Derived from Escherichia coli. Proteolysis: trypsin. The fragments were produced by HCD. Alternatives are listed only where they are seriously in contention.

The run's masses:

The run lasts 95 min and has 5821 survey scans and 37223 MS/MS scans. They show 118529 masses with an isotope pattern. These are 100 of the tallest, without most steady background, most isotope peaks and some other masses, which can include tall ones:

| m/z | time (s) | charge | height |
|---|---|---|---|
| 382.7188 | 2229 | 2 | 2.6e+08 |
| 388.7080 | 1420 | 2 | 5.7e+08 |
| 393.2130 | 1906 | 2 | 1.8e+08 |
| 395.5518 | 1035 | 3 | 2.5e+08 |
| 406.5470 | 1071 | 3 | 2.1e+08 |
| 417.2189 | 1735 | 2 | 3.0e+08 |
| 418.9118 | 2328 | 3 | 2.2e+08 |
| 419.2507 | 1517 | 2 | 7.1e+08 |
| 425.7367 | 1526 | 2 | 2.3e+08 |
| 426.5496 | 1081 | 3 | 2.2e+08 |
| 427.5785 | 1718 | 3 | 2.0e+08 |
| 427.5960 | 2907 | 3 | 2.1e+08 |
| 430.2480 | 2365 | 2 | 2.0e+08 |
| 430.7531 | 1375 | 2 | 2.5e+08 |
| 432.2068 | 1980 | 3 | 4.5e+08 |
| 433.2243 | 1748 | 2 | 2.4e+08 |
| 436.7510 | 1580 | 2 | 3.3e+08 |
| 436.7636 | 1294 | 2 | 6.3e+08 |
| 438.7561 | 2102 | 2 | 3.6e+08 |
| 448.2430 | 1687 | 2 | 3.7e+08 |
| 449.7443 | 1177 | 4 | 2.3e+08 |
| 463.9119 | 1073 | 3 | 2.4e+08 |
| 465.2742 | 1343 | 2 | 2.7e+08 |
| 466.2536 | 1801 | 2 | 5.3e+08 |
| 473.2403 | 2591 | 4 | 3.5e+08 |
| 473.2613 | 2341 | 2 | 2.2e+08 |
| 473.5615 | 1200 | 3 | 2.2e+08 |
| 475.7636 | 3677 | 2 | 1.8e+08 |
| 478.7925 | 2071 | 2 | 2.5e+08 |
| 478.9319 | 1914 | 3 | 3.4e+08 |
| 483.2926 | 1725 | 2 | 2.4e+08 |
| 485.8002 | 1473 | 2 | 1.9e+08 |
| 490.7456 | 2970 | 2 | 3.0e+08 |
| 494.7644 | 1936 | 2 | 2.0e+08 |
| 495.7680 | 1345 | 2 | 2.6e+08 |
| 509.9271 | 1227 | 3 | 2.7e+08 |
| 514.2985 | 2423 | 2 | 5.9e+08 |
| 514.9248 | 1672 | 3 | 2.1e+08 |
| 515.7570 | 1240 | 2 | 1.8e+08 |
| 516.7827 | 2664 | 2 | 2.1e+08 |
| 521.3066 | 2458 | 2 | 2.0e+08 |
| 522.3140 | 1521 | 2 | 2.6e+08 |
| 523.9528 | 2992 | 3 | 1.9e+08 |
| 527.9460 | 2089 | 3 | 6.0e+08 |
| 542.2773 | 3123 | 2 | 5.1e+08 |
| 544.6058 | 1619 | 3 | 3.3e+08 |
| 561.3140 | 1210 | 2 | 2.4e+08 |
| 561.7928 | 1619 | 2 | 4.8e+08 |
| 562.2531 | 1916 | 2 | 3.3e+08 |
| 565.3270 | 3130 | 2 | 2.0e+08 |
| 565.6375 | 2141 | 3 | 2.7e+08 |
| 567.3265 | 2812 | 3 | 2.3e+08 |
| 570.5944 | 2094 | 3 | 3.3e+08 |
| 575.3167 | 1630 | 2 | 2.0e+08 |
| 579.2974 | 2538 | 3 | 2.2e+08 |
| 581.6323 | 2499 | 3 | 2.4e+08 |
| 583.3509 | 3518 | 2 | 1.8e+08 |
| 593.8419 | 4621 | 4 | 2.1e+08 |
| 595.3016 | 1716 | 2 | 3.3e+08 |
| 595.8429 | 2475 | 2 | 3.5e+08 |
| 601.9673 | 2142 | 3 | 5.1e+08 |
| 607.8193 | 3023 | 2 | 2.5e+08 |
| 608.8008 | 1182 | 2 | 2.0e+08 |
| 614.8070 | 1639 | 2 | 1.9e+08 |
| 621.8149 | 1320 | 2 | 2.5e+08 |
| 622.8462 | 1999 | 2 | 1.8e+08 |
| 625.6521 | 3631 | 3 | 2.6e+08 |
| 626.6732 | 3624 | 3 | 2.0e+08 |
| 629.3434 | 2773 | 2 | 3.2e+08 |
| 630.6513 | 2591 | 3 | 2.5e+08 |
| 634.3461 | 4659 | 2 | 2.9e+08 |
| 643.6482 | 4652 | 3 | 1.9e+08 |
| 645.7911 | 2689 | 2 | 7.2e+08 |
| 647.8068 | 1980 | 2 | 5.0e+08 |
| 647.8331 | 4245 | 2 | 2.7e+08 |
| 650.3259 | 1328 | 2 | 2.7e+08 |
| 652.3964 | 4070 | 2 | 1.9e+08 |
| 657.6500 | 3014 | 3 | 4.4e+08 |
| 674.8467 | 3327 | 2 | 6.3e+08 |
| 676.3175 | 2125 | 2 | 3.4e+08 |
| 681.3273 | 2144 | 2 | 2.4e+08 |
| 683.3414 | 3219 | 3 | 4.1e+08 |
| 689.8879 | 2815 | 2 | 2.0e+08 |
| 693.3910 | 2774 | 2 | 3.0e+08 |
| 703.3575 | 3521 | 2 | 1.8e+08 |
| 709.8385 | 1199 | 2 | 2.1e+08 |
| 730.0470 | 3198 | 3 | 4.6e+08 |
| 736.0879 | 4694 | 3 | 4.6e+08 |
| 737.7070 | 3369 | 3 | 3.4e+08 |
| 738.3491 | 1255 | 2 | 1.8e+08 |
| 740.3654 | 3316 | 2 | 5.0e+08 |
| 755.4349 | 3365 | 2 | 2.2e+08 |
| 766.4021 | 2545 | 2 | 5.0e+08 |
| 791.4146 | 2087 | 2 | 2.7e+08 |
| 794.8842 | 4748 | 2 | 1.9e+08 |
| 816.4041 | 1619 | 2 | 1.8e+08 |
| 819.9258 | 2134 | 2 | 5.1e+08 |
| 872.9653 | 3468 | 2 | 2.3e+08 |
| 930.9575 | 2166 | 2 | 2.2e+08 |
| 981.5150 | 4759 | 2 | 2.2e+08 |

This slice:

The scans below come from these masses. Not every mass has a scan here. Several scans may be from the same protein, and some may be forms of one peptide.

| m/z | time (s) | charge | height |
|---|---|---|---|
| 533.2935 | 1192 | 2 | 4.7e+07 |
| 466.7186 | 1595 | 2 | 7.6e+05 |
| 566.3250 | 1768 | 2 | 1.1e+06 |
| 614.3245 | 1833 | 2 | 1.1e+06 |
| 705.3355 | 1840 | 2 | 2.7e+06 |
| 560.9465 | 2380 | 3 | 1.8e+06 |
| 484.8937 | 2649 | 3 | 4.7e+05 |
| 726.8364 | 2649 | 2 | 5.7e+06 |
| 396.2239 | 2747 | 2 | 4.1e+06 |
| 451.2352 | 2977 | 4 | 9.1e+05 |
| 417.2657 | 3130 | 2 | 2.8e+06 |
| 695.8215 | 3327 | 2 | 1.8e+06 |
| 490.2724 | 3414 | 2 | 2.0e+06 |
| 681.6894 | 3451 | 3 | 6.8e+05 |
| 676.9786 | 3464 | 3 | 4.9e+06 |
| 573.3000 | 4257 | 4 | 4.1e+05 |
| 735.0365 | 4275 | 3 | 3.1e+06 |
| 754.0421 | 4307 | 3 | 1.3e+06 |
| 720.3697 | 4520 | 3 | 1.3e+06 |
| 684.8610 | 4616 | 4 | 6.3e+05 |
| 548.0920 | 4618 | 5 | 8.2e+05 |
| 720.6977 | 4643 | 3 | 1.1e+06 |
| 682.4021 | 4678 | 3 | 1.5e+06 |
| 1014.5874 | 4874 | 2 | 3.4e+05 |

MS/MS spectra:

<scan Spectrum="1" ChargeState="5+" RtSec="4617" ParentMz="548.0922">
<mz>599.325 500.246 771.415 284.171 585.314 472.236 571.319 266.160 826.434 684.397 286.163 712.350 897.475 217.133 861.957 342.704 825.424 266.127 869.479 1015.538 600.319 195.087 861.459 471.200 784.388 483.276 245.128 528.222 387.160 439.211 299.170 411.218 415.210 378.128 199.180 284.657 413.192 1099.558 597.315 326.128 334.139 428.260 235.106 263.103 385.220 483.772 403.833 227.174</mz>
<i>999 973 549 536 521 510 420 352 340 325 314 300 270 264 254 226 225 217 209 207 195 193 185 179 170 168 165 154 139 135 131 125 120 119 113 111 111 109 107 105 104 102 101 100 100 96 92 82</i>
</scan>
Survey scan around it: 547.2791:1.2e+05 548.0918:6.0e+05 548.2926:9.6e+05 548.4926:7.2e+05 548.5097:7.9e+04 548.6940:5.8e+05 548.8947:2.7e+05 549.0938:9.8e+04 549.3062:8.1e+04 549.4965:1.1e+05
Assignments: [(284.171, "y2+"), (415.210, "y3+"), (472.236, "y4+"), (585.314, "y5+"), (684.397, "y6+"), (771.415, "y7+"), (1015.538, "y9+"), (385.220, "b3+"), (500.246, "b4+"), (599.325, "b5+"), (826.434, "b7+"), (897.475, "b8+"), (861.459, "b16++"), (266.160, "y2-H2O+"), (571.319, "a5+"), (869.479, "a8+"), (195.087, "int(GH)"), (199.180, "int(LI-CO)"), (217.133, "int(PF-CO)"), (227.174, "int(LI)"), (235.106, "int(FS)"), (245.128, "int(PF)"), (299.170, "int(INA)"), (326.128, "int(GMH)"), (334.139, "int(FAD)"), (387.160, "int(DRD)"), (413.192, "int(AGHF)"), (439.211, "int(LGMH)"), (471.200, "int(HFAD)"), (861.957, "b16++ 13C")]
Suggested sequence: IDRDVINALIAGHFADPFSVLGMHK
P(correct): 99%
Source protein: 1,4-alpha-glucan branching enzyme GlgB (glgB, Q8X6X6)

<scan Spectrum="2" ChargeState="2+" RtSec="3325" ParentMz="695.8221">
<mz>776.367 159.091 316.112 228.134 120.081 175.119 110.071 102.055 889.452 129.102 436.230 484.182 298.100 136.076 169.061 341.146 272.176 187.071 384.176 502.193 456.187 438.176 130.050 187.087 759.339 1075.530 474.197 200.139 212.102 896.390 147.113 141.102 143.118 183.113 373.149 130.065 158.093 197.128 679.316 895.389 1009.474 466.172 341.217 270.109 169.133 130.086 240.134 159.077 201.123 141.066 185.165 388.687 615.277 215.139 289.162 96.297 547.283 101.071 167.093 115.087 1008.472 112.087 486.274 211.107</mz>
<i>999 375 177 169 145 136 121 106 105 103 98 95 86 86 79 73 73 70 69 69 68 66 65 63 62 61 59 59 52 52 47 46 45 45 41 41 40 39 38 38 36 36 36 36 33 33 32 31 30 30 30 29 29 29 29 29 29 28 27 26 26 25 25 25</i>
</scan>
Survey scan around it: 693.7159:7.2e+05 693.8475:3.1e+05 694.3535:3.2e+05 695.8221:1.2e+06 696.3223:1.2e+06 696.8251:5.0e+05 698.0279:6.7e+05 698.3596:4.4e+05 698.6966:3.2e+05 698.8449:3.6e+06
Assignments: [(175.119, "y1+"), (289.162, "y3+"), (436.230, "y4+"), (679.316, "y6+"), (776.367, "y7+"), (388.687, "y7++"), (889.452, "y8+"), (1075.530, "y9+"), (187.071, "b2+"), (316.112, "b3+"), (502.193, "b4+"), (615.277, "b5+"), (158.093, "y1-NH3+"), (759.339, "y7-NH3+"), (169.061, "b2-H2O+"), (298.100, "b3-H2O+"), (484.182, "b4-H2O+"), (102.055, "a1+"), (159.077, "a2+"), (474.197, "a4+"), (212.102, "int(PN)"), (341.146, "int(PNE)"), (373.149, "int(GEW)"), (112.087, "Imm-R-NH3"), (120.081, "Imm-F"), (159.091, "Imm-W")]
Suggested sequence: EGEWIPNEFGGR
P(correct): 99%
Source protein: 1,4-alpha-glucan branching enzyme GlgB (glgB, Q8X6X6)

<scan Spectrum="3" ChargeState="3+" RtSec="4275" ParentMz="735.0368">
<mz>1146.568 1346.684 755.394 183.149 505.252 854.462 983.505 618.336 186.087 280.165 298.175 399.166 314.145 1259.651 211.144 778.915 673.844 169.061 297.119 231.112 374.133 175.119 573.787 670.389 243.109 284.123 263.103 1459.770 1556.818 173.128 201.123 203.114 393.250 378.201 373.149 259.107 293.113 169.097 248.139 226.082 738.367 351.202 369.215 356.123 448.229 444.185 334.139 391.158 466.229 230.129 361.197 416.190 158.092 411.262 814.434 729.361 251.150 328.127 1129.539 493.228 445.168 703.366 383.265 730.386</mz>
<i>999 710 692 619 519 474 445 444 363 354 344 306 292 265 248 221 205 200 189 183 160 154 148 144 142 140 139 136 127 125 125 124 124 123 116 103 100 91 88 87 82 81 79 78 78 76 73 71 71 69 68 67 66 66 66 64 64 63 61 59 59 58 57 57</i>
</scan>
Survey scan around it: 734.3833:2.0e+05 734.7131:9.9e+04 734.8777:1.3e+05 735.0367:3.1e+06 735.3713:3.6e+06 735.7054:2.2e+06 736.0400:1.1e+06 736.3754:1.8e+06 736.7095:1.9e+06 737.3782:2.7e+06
Assignments: [(175.119, "y1+"), (361.197, "y2+"), (448.229, "y3+"), (505.252, "y4+"), (618.336, "y5+"), (755.394, "y6+"), (378.201, "y6++"), (854.462, "y7+"), (983.505, "y8+"), (1146.568, "y9+"), (573.787, "y9++"), (1259.651, "y10+"), (1346.684, "y11+"), (673.844, "y11++"), (1459.770, "y12+"), (730.386, "y12++"), (1556.818, "y13+"), (778.915, "y13++"), (814.434, "y14++"), (186.087, "b2+"), (314.145, "b3+"), (738.367, "y6-NH3+"), (1129.539, "y9-NH3+"), (169.061, "b2-NH3+"), (297.119, "b3-NH3+"), (444.185, "b4-NH3+"), (158.092, "a2+"), (729.361, "precursor-NH3+++"), (169.097, "int(AP)"), (173.128, "int(IS-CO)"), (183.149, "int(PI-CO)"), (201.123, "int(IS)"), (211.144, "int(PI)"), (243.109, "int(NQ)"), (251.150, "int(HL)"), (263.103, "int(FD)"), (280.165, "int(PIS-H2O)"), (284.123, "int(DAP)"), (293.113, "int(YE)"), (298.175, "int(PIS)"), (334.139, "int(FDA)"), (369.215, "int(APIS)"), (391.158, "int(QFD)"), (411.262, "int(PISI)"), (493.228, "int(SIYE)"), (703.366, "int(PISIYE)")]
Suggested sequence: ANQFDAPISIYEVHLGSWR
P(correct): 99%
Source protein: 1,4-alpha-glucan branching enzyme GlgB (glgB, Q8X6X6)

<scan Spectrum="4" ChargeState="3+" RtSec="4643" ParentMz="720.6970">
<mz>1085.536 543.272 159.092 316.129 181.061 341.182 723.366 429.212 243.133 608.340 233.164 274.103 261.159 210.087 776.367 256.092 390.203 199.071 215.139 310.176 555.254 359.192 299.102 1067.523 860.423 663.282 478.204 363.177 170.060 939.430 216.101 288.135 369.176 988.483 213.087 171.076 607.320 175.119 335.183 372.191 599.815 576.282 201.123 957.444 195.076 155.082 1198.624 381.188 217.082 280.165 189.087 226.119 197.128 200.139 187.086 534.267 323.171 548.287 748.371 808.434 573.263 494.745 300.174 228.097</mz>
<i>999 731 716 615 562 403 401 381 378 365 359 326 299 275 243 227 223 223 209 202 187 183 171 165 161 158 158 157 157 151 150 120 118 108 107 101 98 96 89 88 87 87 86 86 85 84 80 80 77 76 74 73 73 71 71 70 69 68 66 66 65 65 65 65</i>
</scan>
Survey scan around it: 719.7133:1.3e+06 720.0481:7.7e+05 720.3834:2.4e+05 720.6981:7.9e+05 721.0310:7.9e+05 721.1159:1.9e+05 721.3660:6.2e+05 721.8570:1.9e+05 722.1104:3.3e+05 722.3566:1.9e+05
Assignments: [(310.176, "y2+"), (608.340, "y5+"), (723.366, "y6+"), (860.423, "y7+"), (988.483, "y9+"), (494.745, "y9++"), (1085.536, "y10+"), (543.272, "y10++"), (1198.624, "y11+"), (599.815, "y11++"), (217.082, "b2+"), (274.103, "b3+"), (573.263, "b5+"), (199.071, "b2-H2O+"), (256.092, "b3-H2O+"), (369.176, "b4-H2O+"), (555.254, "b5-H2O+"), (189.087, "a2+"), (155.082, "int(PG)"), (215.139, "int(EL-CO)"), (226.119, "int(PGA)"), (233.164, "int(LF-CO)"), (243.133, "int(EL)"), (261.159, "int(LF)"), (288.135, "int(WE-CO)"), (316.129, "int(WE)"), (363.177, "int(PGAH)"), (372.191, "int(ELF-H2O)"), (390.203, "int(ELF)"), (429.212, "int(IWE)"), (478.204, "int(PGAHN[Deamidated])"), (576.282, "int(WELF)"), (159.092, "Imm-W")]
Suggested sequence: ESGIWELFIPGAHN[Deamidated]GQLYK
P(correct): 99%
Source protein: 1,4-alpha-glucan branching enzyme GlgB (glgB, Q8X6X6)

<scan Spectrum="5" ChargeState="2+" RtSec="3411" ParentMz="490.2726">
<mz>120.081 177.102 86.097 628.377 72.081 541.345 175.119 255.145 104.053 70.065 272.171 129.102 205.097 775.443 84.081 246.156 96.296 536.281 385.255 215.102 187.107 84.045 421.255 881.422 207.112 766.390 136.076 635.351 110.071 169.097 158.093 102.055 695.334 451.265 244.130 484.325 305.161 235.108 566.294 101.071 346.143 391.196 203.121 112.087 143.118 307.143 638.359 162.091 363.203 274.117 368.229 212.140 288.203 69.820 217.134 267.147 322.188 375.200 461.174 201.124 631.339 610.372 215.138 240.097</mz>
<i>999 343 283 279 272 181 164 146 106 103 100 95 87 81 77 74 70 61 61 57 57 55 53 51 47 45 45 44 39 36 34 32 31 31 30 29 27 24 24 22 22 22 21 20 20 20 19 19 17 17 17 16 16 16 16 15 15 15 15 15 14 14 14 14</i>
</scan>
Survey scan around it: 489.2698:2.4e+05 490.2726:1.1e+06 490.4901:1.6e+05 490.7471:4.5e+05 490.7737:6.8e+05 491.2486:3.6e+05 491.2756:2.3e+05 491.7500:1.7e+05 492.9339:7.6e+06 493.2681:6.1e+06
Assignments: [(175.119, "y1+"), (272.171, "y2+"), (385.255, "y3+"), (484.325, "y4+"), (541.345, "y5+"), (628.377, "y6+"), (775.443, "y7+"), (205.097, "b2+"), (158.093, "y1-NH3+"), (255.145, "y2-NH3+"), (368.229, "y3-NH3+"), (610.372, "y6-H2O+"), (177.102, "a2+"), (207.112, "int(FS-CO)"), (235.108, "int(FS)"), (244.130, "int(SGV)"), (391.196, "int(FSGV)"), (70.065, "Imm-P"), (72.081, "Imm-V"), (86.097, "Imm-L/I"), (112.087, "Imm-R-NH3"), (120.081, "Imm-F")]
Suggested sequence: GFFSGVIPR
P(correct): 99%
Source protein: 1,4-alpha-glucan branching enzyme GlgB (glgB, Q8X6X6)

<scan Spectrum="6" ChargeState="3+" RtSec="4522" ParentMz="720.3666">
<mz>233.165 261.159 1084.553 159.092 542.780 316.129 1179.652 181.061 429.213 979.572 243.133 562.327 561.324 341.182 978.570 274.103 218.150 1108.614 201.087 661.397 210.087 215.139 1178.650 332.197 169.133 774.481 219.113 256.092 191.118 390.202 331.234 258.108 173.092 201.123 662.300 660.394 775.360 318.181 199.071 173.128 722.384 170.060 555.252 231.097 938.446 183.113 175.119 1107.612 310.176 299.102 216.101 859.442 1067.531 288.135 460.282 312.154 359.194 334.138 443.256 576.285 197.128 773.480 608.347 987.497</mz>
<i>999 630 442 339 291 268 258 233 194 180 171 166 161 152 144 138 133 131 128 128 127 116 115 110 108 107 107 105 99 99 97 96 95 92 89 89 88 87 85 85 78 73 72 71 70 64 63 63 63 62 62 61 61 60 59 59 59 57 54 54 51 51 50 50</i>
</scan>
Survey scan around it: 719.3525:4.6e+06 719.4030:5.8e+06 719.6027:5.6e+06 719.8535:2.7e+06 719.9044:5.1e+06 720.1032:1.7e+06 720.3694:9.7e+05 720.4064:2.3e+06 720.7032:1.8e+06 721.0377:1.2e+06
Against scan 4, the neutral mass is about 0.99 Da lighter. Recurring here: scan 4's b3+ and y2+. Moved by the same mass, divided by the ion's charge: that scan's y6+ to 722.384, y7+ to 859.442, y9+ to 987.497, y10+ to 1084.553, y10++ to 542.780.
Assignments: [(310.176, "y2+"), (722.384, "y6+"), (859.442, "y7+"), (987.497, "y9+"), (1084.553, "y10+"), (542.780, "y10++"), (274.103, "b3+"), (1067.531, "y10-NH3+"), (199.071, "b2-H2O+"), (256.092, "b3-H2O+"), (555.252, "b5-H2O+"), (390.202, "int(ELF)"), (429.213, "int(IWE)"), (576.285, "int(WELF)"), (159.092, "Imm-W")]
Suggested sequence: ESGIWELFIPGAHNGQLYK
P(correct): 90%
Source protein: 1,4-alpha-glucan branching enzyme GlgB (glgB, Q8X6X6)
Apparently also in the isolation window: LFAEGFLVTEIAK [z=2] - y2+ 218.150, b2+ 261.159, y3+ 331.234, b3+ 332.197, y5+ 561.324, y6+ 660.394, y7+ 773.480

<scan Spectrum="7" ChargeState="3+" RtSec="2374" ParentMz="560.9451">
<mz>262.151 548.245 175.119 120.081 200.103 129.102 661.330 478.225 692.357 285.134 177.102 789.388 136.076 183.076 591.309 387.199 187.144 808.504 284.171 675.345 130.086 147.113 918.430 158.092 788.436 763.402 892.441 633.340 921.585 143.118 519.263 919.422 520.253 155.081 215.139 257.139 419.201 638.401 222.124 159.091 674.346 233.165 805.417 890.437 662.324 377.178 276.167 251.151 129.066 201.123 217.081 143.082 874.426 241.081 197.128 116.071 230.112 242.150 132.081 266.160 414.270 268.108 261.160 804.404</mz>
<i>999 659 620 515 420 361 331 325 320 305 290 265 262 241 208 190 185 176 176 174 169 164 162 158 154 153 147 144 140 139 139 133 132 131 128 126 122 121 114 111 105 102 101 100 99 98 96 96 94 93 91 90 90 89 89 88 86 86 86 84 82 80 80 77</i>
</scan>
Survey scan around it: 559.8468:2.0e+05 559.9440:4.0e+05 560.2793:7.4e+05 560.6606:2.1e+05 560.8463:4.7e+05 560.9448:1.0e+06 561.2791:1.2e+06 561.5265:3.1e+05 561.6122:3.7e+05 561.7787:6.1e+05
Assignments: [(175.119, "y1+"), (262.151, "y2+"), (377.178, "y3+"), (478.225, "y4+"), (591.309, "y5+"), (692.357, "y6+"), (892.441, "y8+"), (419.201, "b3+"), (548.245, "b4+"), (661.330, "b5+"), (789.388, "b6+"), (918.430, "b7+"), (158.092, "y1-NH3+"), (674.346, "y6-H2O+"), (874.426, "y8-H2O+"), (520.253, "a4+"), (890.437, "a7+"), (187.144, "int(TI-CO)"), (197.128, "int(TI-H2O)"), (215.139, "int(TI)"), (217.081, "int(TD)"), (242.150, "int(LQ)"), (120.081, "Imm-F")]
Suggested sequence: RDFELQEATITDSR
P(correct): 99%
Source protein: Lipophilic envelope-spanning tunnel protein B (letB, P76272)

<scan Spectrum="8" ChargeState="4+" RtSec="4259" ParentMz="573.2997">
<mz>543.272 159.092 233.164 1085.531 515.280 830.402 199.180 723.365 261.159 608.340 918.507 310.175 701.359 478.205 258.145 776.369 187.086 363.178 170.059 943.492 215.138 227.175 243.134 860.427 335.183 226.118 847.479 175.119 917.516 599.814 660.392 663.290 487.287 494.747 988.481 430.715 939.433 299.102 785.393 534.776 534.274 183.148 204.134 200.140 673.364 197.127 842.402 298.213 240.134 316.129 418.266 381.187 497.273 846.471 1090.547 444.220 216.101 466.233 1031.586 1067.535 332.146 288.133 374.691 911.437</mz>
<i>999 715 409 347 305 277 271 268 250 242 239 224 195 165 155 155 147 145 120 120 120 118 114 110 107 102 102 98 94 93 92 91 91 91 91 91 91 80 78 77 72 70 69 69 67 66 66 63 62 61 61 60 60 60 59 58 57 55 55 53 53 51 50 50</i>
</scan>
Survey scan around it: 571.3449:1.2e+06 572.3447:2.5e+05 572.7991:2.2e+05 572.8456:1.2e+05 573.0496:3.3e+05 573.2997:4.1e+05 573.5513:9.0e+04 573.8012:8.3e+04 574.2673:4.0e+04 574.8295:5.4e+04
Assignments: [(310.175, "y2+"), (608.340, "y5+"), (723.365, "y6+"), (860.427, "y7+"), (430.715, "y7++"), (466.233, "y8++"), (988.481, "y9+"), (494.747, "y9++"), (1085.531, "y10+"), (543.272, "y10++"), (599.814, "y11++"), (258.145, "b2+"), (515.280, "b5+"), (701.359, "b6+"), (830.402, "b7+"), (943.492, "b8+"), (1090.547, "b9+"), (240.134, "b2-H2O+"), (497.273, "b5-H2O+"), (487.287, "a5+"), (673.364, "a6+"), (215.138, "int(EL-CO)"), (226.118, "int(PGA)"), (233.164, "int(LF-CO)"), (243.134, "int(EL)"), (261.159, "int(LF)"), (288.133, "int(WE-CO)"), (316.129, "int(WE)"), (363.178, "int(PGAH)"), (444.220, "int(SGIW)"), (478.205, "int(PGAHN[Deamidated])"), (159.092, "Imm-W")]
Suggested sequence: KESGIWELFIPGAHN[Deamidated]GQLYK selected as M+2
P(correct): 80%
Other candidates: anything else (20%)
Source protein: 1,4-alpha-glucan branching enzyme GlgB (glgB, Q8X6X6), if the peptide is right

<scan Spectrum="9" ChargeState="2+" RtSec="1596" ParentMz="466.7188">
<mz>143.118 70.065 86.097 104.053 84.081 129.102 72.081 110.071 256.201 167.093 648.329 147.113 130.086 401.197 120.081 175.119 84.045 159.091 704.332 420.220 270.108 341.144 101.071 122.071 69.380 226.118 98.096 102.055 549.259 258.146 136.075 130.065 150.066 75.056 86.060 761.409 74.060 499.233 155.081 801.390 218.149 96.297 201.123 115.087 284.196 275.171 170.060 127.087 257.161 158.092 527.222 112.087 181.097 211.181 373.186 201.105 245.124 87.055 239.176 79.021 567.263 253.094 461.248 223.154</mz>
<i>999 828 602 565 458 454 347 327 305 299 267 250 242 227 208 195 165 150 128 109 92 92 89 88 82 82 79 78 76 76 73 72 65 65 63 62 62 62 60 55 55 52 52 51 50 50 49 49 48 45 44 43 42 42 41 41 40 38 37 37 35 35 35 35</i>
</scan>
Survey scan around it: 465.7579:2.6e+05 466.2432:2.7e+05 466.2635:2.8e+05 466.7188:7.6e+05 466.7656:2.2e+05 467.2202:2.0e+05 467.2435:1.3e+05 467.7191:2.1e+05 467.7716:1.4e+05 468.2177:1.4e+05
Assignments: [(147.113, "y1+"), (275.171, "y2+"), (461.248, "y3+"), (704.332, "y6+"), (801.390, "y7+"), (401.197, "y7++"), (129.102, "y1-H2O+"), (130.086, "y1-NH3+"), (257.161, "y2-H2O+"), (258.146, "y2-NH3+"), (201.105, "a2+"), (270.108, "int(PGD)"), (341.144, "int(PGDA)"), (527.222, "int(PGDAW)"), (70.065, "Imm-P"), (84.045, "Imm-Q-NH3"), (84.081, "Imm-K-NH3"), (101.071, "Imm-Q"), (104.053, "Imm-M"), (159.091, "Imm-W")]
Suggested sequence: MPGDAWQK
P(correct): 99%
Source protein: 1,4-alpha-glucan branching enzyme GlgB (glgB, Q8X6X6)

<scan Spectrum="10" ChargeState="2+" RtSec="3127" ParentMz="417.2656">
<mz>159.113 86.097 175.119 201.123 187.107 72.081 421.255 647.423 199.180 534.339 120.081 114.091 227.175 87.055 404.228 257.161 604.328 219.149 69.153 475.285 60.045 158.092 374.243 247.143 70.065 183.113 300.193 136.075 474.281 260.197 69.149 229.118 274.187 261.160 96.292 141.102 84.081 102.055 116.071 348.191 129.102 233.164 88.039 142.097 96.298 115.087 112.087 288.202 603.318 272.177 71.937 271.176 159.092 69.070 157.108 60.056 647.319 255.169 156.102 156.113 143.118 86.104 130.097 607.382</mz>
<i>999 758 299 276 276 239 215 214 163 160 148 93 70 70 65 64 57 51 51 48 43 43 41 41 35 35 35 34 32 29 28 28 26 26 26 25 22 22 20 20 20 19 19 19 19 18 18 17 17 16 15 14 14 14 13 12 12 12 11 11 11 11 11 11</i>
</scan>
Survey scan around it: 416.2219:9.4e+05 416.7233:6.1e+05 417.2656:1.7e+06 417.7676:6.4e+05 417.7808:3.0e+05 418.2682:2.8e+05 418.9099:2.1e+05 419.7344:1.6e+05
Assignments: [(175.119, "y1+"), (274.187, "y2+"), (421.255, "y3+"), (534.339, "y4+"), (647.423, "y5+"), (187.107, "b2+"), (300.193, "b3+"), (157.108, "y1-H2O+"), (158.092, "y1-NH3+"), (257.161, "y2-NH3+"), (404.228, "y3-NH3+"), (60.045, "a1+"), (159.113, "a2+"), (199.180, "int(LI-CO)"), (219.149, "int(FV-CO)"), (227.175, "int(LI)"), (233.164, "int(IF-CO)"), (247.143, "int(FV)"), (261.160, "int(IF)"), (374.243, "int(LIF)"), (72.081, "Imm-V"), (86.097, "Imm-L/I"), (112.087, "Imm-R-NH3"), (120.081, "Imm-F")]
Suggested sequence: SVLIFVR
P(correct): 99%
Source protein: 1,4-alpha-glucan branching enzyme GlgB (glgB, Q8X6X6)

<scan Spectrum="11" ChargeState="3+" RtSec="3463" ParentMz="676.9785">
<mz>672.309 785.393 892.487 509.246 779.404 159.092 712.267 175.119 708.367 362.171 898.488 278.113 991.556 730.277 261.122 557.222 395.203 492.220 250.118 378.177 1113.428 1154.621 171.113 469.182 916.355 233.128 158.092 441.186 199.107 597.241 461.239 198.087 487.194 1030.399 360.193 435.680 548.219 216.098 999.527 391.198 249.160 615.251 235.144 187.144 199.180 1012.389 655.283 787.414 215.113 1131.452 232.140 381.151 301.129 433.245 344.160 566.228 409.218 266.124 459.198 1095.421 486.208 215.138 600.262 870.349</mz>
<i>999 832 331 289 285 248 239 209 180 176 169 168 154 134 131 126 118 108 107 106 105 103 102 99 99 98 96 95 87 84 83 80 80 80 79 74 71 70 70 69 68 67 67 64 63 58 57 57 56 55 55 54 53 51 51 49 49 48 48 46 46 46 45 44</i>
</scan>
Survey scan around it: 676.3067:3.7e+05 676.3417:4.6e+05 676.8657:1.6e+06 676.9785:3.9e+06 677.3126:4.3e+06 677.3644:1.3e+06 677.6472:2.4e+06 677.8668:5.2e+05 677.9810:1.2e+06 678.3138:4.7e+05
Assignments: [(175.119, "y1+"), (232.140, "y2+"), (395.203, "y3+"), (509.246, "y4+"), (672.309, "y5+"), (785.393, "y6+"), (999.527, "y8+"), (487.194, "b4+"), (615.251, "b5+"), (730.277, "b6+"), (916.355, "b7+"), (1030.399, "b8+"), (1131.452, "b9+"), (566.228, "b9++"), (158.092, "y1-NH3+"), (215.113, "y2-NH3+"), (378.177, "y3-NH3+"), (492.220, "y4-NH3+"), (655.283, "y5-NH3+"), (469.182, "b4-H2O+"), (597.241, "b5-H2O+"), (712.267, "b6-H2O+"), (1012.389, "b8-H2O+"), (1113.428, "b9-H2O+"), (557.222, "b9-H2O++"), (459.198, "a4+"), (187.144, "int(TL-CO)"), (198.087, "int(NT-H2O)"), (215.138, "int(TL)"), (216.098, "int(NT)"), (250.118, "int(YN-CO)"), (266.124, "int(HQ)"), (278.113, "int(YN)"), (301.129, "int(YH)"), (381.151, "int(HQD)"), (391.198, "int(IYN)"), (486.208, "int(GYHQ)"), (159.092, "Imm-W")]
Suggested sequence: EGYHQDWNTLIYNYGR
P(correct): 99%
Source protein: 1,4-alpha-glucan branching enzyme GlgB (glgB, Q8X6X6)

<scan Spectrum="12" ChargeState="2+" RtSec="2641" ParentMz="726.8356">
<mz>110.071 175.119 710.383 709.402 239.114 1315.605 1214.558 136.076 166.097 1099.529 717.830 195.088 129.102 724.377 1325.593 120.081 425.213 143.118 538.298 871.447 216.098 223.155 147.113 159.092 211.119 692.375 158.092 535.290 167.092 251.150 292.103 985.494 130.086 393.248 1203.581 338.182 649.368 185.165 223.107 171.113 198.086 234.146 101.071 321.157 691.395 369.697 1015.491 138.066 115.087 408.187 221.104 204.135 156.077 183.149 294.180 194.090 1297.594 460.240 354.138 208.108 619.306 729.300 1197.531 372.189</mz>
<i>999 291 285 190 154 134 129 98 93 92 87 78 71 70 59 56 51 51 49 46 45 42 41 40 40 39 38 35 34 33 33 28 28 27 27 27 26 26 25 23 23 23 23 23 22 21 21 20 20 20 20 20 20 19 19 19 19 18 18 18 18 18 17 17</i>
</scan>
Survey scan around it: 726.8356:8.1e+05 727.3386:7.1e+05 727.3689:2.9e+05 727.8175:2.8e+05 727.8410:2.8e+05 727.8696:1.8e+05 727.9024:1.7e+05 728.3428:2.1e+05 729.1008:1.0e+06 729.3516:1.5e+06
Assignments: [(175.119, "y1+"), (338.182, "y2+"), (425.213, "y3+"), (538.298, "y4+"), (724.377, "y5+"), (871.447, "y6+"), (985.494, "y7+"), (1099.529, "y8+"), (1214.558, "y9+"), (1315.605, "y10+"), (239.114, "b2+"), (354.138, "b3+"), (729.300, "b6+"), (158.092, "y1-NH3+"), (321.157, "y2-NH3+"), (408.187, "y3-NH3+"), (1197.531, "y9-NH3+"), (1297.594, "y10-H2O+"), (221.104, "b2-H2O+"), (211.119, "a2+"), (717.830, "precursor-H2O++"), (110.071, "Imm-H"), (120.081, "Imm-F"), (136.076, "Imm-Y"), (159.092, "Imm-W")]
Suggested sequence: HTDNNFWLSYR
P(correct): 99%
Source protein: 1,4-alpha-glucan branching enzyme GlgB (glgB, Q8X6X6)

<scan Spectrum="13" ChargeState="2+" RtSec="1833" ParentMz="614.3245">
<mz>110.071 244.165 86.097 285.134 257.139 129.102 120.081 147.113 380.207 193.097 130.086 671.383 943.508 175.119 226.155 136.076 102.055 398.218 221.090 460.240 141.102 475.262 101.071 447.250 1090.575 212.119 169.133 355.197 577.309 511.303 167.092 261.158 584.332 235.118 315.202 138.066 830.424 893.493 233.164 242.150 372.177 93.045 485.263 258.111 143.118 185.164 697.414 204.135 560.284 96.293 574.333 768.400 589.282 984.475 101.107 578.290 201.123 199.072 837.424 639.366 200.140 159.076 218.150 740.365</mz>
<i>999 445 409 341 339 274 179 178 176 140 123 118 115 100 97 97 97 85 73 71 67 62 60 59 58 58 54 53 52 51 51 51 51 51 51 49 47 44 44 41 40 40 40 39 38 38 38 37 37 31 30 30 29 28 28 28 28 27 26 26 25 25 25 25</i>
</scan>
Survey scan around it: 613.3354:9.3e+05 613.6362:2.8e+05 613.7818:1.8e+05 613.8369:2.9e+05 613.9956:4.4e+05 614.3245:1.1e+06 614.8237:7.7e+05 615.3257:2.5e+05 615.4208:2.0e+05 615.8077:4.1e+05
Assignments: [(147.113, "y1+"), (244.165, "y2+"), (460.240, "y4+"), (589.282, "y5+"), (830.424, "y7+"), (943.508, "y8+"), (1090.575, "y9+"), (285.134, "b2+"), (398.218, "b3+"), (511.303, "b4+"), (639.366, "b5+"), (768.400, "b6+"), (984.475, "b8+"), (129.102, "y1-H2O+"), (130.086, "y1-NH3+"), (226.155, "y2-H2O+"), (355.197, "y3-H2O+"), (380.207, "b3-H2O+"), (837.424, "b7-H2O+"), (257.139, "a2+"), (233.164, "int(FL-CO)"), (242.150, "int(LQ)"), (261.158, "int(FL)"), (86.097, "Imm-L/I"), (101.071, "Imm-Q"), (101.107, "Imm-K"), (102.055, "Imm-E"), (110.071, "Imm-H"), (120.081, "Imm-F")]
Suggested sequence: HFLLQESEPK
P(correct): 99%
Source protein: Lipophilic envelope-spanning tunnel protein B (letB, P76272)

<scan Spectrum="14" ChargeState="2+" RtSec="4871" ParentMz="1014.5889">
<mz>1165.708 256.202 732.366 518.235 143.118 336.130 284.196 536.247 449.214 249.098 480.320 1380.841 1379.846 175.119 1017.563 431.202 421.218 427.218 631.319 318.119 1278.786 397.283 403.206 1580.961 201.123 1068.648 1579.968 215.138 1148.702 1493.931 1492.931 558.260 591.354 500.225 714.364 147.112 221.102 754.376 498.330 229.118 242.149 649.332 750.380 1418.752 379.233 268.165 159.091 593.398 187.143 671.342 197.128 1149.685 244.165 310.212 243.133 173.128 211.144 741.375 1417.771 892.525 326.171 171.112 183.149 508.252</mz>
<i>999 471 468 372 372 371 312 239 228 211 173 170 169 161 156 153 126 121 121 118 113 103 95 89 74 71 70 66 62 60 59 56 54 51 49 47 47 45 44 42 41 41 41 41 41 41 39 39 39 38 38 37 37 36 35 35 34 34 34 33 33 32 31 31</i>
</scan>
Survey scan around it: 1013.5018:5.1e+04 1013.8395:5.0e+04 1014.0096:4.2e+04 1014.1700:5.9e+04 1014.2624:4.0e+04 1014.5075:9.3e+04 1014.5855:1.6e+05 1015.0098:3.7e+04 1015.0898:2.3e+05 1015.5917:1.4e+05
Assignments: [(175.119, "y1+"), (1068.648, "y9+"), (1165.708, "y10+"), (1278.786, "y11+"), (1379.846, "y12+"), (1492.931, "y13+"), (1579.968, "y14+"), (249.098, "b2+"), (336.130, "b3+"), (449.214, "b4+"), (536.247, "b5+"), (649.332, "b6+"), (750.380, "b7+"), (1148.702, "y10-NH3+"), (318.119, "b3-H2O+"), (431.202, "b4-H2O+"), (518.235, "b5-H2O+"), (631.319, "b6-H2O+"), (732.366, "b7-H2O+"), (221.102, "a2+"), (421.218, "a4+"), (508.252, "a5+"), (173.128, "int(SL-CO)"), (183.149, "int(LP-CO)"), (187.143, "int(LT-CO)"), (197.128, "int(LT-H2O)"), (201.123, "int(SL)"), (211.144, "int(LP)"), (215.138, "int(LT)"), (379.233, "int(PPLA)"), (159.091, "Imm-W"), (1380.841, "y12+ 13C"), (1493.931, "y13+ 13C"), (1580.961, "y14+ 13C")]
Suggested sequence: [Gln->pyro-Glu]-QHSLSLTLPPLATIWLVR
P(correct): 99%
Source protein: 1,4-alpha-glucan branching enzyme GlgB (glgB, Q8X6X6)

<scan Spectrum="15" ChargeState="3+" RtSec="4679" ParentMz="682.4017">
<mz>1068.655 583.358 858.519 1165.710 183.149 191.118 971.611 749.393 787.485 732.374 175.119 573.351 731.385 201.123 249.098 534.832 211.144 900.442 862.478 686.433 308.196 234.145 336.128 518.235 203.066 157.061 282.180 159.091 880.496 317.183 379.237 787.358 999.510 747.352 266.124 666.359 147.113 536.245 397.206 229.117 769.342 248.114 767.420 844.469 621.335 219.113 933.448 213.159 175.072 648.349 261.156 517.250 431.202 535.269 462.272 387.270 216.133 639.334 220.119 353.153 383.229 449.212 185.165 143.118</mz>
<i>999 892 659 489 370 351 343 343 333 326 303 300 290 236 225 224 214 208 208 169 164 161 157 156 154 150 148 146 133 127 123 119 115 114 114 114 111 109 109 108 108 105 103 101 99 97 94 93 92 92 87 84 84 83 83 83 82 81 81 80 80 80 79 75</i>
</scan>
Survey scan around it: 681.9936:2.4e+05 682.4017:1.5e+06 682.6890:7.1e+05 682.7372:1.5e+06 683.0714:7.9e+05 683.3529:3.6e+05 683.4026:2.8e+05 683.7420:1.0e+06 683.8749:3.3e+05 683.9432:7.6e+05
Compared with scan 14, the neutral mass is about 17.02 Da heavier. Recurring here: that scan's y1+, y9+ and y10+. Moved by the same mass: that scan's b2+ to 266.124, b3+ to 353.153, b6+ to 666.359.
Assignments: [(175.119, "y1+"), (387.270, "y3+"), (573.351, "y4+"), (686.433, "y5+"), (787.485, "y6+"), (858.519, "y7+"), (971.611, "y8+"), (1068.655, "y9+"), (534.832, "y9++"), (1165.710, "y10+"), (583.358, "y10++"), (266.124, "b2+"), (353.153, "b3+"), (666.359, "b6+"), (880.496, "b8+"), (248.114, "b2-H2O+"), (249.098, "b2-NH3+"), (336.128, "b3-NH3+"), (449.212, "b4-NH3+"), (535.269, "b5-H2O+"), (536.245, "b5-NH3+"), (648.349, "b6-H2O+"), (749.393, "b7-H2O+"), (862.478, "b8-H2O+"), (183.149, "int(LP-CO)"), (185.165, "int(LV-CO)"), (201.123, "int(SL)"), (211.144, "int(LP)"), (213.159, "int(LV)"), (282.180, "int(PLA)"), (308.196, "int(LPP)"), (383.229, "int(PLAT)"), (159.091, "Imm-W")]
Suggested sequence: QHSLSLTLPPLATIWLVR
P(correct): 99%
Source protein: 1,4-alpha-glucan branching enzyme GlgB (glgB, Q8X6X6)

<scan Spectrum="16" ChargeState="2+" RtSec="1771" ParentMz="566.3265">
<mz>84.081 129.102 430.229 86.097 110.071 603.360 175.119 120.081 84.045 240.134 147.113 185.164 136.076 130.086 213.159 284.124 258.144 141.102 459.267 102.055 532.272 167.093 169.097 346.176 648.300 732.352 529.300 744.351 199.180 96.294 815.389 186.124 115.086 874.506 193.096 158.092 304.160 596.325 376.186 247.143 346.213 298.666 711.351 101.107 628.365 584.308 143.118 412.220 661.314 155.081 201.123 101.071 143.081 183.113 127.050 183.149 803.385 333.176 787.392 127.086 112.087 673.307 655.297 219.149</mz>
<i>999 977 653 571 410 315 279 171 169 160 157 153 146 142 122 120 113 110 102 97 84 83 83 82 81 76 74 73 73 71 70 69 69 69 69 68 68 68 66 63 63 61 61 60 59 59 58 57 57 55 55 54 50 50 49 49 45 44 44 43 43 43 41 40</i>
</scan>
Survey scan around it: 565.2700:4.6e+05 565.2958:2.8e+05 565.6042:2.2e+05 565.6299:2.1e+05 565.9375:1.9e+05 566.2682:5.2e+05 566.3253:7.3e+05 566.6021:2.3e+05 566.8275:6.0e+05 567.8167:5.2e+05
Assignments: [(147.113, "y1+"), (333.176, "y3+"), (430.229, "y4+"), (529.300, "y5+"), (628.365, "y6+"), (874.506, "y8+"), (258.144, "b2+"), (129.102, "y1-H2O+"), (130.086, "y1-NH3+"), (412.220, "y4-H2O+"), (240.134, "b2-H2O+"), (101.107, "a1+"), (284.124, "int(PGE)"), (346.213, "int(FVV)"), (376.186, "int(EFV)"), (84.045, "Imm-E-H2O"), (84.081, "Imm-K-NH3"), (102.055, "Imm-E"), (120.081, "Imm-F")]
Suggested sequence: KEFVVVPGEK
P(correct): 99%
Source protein: Lipophilic envelope-spanning tunnel protein B (letB, P76272)

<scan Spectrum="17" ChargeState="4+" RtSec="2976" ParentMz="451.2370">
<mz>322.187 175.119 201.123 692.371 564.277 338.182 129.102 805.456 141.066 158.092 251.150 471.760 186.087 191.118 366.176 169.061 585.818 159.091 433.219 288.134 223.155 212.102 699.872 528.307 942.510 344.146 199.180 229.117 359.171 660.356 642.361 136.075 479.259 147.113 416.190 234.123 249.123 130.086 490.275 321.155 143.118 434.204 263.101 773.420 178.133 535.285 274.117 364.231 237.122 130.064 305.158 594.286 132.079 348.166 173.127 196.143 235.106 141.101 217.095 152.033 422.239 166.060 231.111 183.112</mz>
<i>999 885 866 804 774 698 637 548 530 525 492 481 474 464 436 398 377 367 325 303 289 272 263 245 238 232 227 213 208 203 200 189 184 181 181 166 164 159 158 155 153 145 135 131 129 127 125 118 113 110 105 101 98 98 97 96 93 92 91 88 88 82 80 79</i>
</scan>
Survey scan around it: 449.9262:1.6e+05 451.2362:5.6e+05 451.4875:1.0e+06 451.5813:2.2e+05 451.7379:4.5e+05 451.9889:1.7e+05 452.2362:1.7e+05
Assignments: [(175.119, "y1+"), (338.182, "y2+"), (564.277, "y4+"), (692.371, "y5+"), (805.456, "y6+"), (942.510, "y7+"), (471.760, "y7++"), (528.307, "y8++"), (585.818, "y9++"), (642.361, "y10++"), (699.872, "y11++"), (186.087, "b2+"), (321.155, "y2-NH3+"), (169.061, "b2-NH3+"), (158.092, "a2+"), (201.123, "int(DI-CO)"), (223.155, "int(LH-CO)"), (229.117, "int(DI)"), (235.106, "int(FD-CO)"), (251.150, "int(LH)"), (263.101, "int(FD)"), (344.146, "int(DID)"), (364.231, "int(LHI)"), (366.176, "int(DLH)"), (479.259, "int(IDLH)"), (136.075, "Imm-Y")]
Suggested sequence: ANAFDIDLHIKPEYR
P(correct): 99%
Source protein: Lipophilic envelope-spanning tunnel protein B (letB, P76272)

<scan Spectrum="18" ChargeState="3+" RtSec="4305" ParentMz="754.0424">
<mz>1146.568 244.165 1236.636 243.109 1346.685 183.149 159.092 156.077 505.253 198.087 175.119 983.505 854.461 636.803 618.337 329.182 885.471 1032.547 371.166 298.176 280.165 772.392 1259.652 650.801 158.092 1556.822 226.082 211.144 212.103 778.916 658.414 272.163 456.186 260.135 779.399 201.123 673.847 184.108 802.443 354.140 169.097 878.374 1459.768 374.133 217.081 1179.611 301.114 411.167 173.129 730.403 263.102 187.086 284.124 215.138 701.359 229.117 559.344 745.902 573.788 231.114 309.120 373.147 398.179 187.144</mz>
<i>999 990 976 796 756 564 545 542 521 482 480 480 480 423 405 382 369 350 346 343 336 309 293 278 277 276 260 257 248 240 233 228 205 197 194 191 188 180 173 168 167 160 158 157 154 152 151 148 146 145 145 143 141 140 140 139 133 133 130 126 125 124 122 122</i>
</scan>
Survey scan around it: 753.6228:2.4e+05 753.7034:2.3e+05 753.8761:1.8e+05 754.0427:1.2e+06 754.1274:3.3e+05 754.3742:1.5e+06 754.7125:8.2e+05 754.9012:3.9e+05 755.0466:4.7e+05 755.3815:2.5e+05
Against scan 3, this peptide measures about 57.02 Da heavier. Recurring here: scan 3's y9+, y9++, y10+, y11+, y11++, y12+, y13+ and y13++. Moved by the same mass: that scan's b2+ to 243.109, b3+ to 371.166.
Assignments: [(175.119, "y1+"), (505.253, "y4+"), (618.337, "y5+"), (854.461, "y7+"), (983.505, "y8+"), (1146.568, "y9+"), (573.788, "y9++"), (1259.652, "y10+"), (1346.685, "y11+"), (673.847, "y11++"), (1459.768, "y12+"), (1556.822, "y13+"), (778.916, "y13++"), (243.109, "b2+"), (371.166, "b3+"), (158.092, "y1-NH3+"), (226.082, "b2-NH3+"), (354.140, "b3-NH3+"), (169.097, "int(AP)"), (173.129, "int(IS-CO)"), (183.149, "int(PI-CO)"), (201.123, "int(IS)"), (211.144, "int(PI)"), (229.117, "int(EV)"), (263.102, "int(FD)"), (280.165, "int(PIS-H2O)"), (284.124, "int(DAP)"), (298.176, "int(PIS)"), (159.092, "Imm-W")]
Suggested sequence: [Carbamidomethyl]-ANQFDAPISIYEVHLGSWR
P(correct): 65%
Other candidates: anything else (35%)
Source protein: 1,4-alpha-glucan branching enzyme GlgB (glgB, Q8X6X6), if the peptide is right

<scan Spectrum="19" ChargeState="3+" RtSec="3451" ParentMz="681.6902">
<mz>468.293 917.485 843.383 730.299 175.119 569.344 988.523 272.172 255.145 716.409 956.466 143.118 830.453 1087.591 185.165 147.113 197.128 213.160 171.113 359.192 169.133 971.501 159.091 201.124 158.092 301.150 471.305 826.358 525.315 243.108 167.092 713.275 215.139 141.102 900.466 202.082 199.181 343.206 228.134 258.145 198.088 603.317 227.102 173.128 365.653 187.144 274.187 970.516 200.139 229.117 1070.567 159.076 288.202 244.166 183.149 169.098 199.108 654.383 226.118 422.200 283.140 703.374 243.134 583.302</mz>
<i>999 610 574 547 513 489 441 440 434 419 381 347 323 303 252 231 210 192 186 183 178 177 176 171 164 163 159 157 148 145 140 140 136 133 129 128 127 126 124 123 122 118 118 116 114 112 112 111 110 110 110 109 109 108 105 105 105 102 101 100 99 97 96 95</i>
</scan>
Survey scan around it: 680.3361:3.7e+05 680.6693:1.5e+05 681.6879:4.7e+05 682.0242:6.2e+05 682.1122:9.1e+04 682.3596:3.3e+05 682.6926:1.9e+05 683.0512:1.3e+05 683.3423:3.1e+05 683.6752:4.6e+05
Assignments: [(175.119, "y1+"), (272.172, "y2+"), (468.293, "y4+"), (569.344, "y5+"), (716.409, "y6+"), (830.453, "y7+"), (917.485, "y8+"), (988.523, "y9+"), (1087.591, "y10+"), (301.150, "b2+"), (730.299, "b6+"), (365.653, "b6++"), (843.383, "b7+"), (422.200, "b7++"), (956.466, "b8+"), (158.092, "y1-NH3+"), (255.145, "y2-NH3+"), (900.466, "y8-NH3+"), (970.516, "y9-H2O+"), (971.501, "y9-NH3+"), (1070.567, "y10-NH3+"), (283.140, "b2-H2O+"), (713.275, "b6-NH3+"), (826.358, "b7-NH3+"), (143.118, "int(VA-CO)"), (159.076, "int(AS)"), (169.133, "int(PV-CO)"), (171.113, "int(VA)"), (185.165, "int(IV-CO)"), (197.128, "int(PV)"), (199.108, "int(TP)"), (202.082, "int(SN)"), (213.160, "int(IV)"), (215.139, "int(EI-CO)"), (243.134, "int(EI)"), (258.145, "int(KE)")]
Suggested sequence: [Carbamidomethyl]-DKEGNEIIVASNFTPVPR
P(correct): 70%
Other candidates: anything else (30%)
Source protein: 1,4-alpha-glucan branching enzyme GlgB (glgB, Q8X6X6), if the peptide is right

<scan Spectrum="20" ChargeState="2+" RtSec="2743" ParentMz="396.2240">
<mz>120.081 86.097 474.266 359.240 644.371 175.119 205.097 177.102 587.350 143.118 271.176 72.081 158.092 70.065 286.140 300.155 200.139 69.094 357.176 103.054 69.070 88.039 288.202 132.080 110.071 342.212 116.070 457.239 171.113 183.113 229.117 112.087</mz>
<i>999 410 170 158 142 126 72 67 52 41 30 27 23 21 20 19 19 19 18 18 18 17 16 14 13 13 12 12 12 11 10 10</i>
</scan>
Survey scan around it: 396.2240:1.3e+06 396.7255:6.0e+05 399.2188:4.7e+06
Assignments: [(175.119, "y1+"), (288.202, "y2+"), (359.240, "y3+"), (474.266, "y4+"), (587.350, "y5+"), (644.371, "y6+"), (205.097, "b2+"), (158.092, "y1-NH3+"), (271.176, "y2-NH3+"), (342.212, "y3-NH3+"), (457.239, "y4-NH3+"), (177.102, "a2+"), (143.118, "int(GI-CO)"), (171.113, "int(GI)"), (229.117, "int(ID)"), (286.140, "int(GID)"), (300.155, "int(IDA)"), (357.176, "int(GIDA)"), (86.097, "Imm-L/I"), (88.039, "Imm-D"), (112.087, "Imm-R-NH3"), (120.081, "Imm-F")]
Suggested sequence: FGIDALR
P(correct): 99%
Source protein: 1,4-alpha-glucan branching enzyme GlgB (glgB, Q8X6X6)

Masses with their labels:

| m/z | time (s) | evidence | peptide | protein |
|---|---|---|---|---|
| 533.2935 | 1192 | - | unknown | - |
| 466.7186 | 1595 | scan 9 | MPGDAWQK | glgB |
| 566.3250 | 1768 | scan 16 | KEFVVVPGEK | letB |
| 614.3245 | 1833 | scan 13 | HFLLQESEPK | letB |
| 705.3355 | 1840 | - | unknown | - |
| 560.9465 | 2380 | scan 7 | RDFELQEATITDSR | letB |
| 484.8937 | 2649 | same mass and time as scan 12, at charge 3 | HTDNNFWLSYR | glgB |
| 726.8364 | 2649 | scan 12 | HTDNNFWLSYR | glgB |
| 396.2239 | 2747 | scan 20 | FGIDALR | glgB |
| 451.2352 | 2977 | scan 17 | ANAFDIDLHIKPEYR | letB |
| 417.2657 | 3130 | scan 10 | SVLIFVR | glgB |
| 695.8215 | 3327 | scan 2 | EGEWIPNEFGGR | glgB |
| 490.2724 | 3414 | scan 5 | GFFSGVIPR | glgB |
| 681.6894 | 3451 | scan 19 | [Carbamidomethyl]-DKEGNEIIVASNFTPVPR (uncertain) | glgB, if the peptide is right |
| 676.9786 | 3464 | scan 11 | EGYHQDWNTLIYNYGR | glgB |
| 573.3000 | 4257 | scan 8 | KESGIWELFIPGAHN[Deamidated]GQLYK selected as M+2 (uncertain) | glgB, if the peptide is right |
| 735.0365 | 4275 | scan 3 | ANQFDAPISIYEVHLGSWR | glgB |
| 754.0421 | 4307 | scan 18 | [Carbamidomethyl]-ANQFDAPISIYEVHLGSWR (uncertain) | glgB, if the peptide is right |
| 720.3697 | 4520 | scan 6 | ESGIWELFIPGAHNGQLYK | glgB |
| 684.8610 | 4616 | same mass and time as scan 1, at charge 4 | IDRDVINALIAGHFADPFSVLGMHK | glgB |
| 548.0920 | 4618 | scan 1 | IDRDVINALIAGHFADPFSVLGMHK | glgB |
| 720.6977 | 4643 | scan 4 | ESGIWELFIPGAHN[Deamidated]GQLYK | glgB |
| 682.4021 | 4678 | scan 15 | QHSLSLTLPPLATIWLVR | glgB |
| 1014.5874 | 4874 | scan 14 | [Gln->pyro-Glu]-QHSLSLTLPPLATIWLVR | glgB |

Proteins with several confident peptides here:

- Scans 1, 2, 3, 4, 5, 6, 9, 10, 11, 12, 14, 15 and 20: 11 peptides of 1,4-alpha-glucan branching enzyme GlgB (glgB, Q8X6X6). These scans cover residues 5-29, 67-75, 171-189, 236-254, 256-266, 364-379, 397-403, 419-430, 539-546, 637-643 and 708-725 of its 728 residues. Scans 8, 18 and 19 may belong here too.
- Scans 7, 13, 16 and 17: 4 peptides of Lipophilic envelope-spanning tunnel protein B (letB, P76272). These scans cover residues 375-384, 550-564, 730-743 and 857-866 of its 877 residues.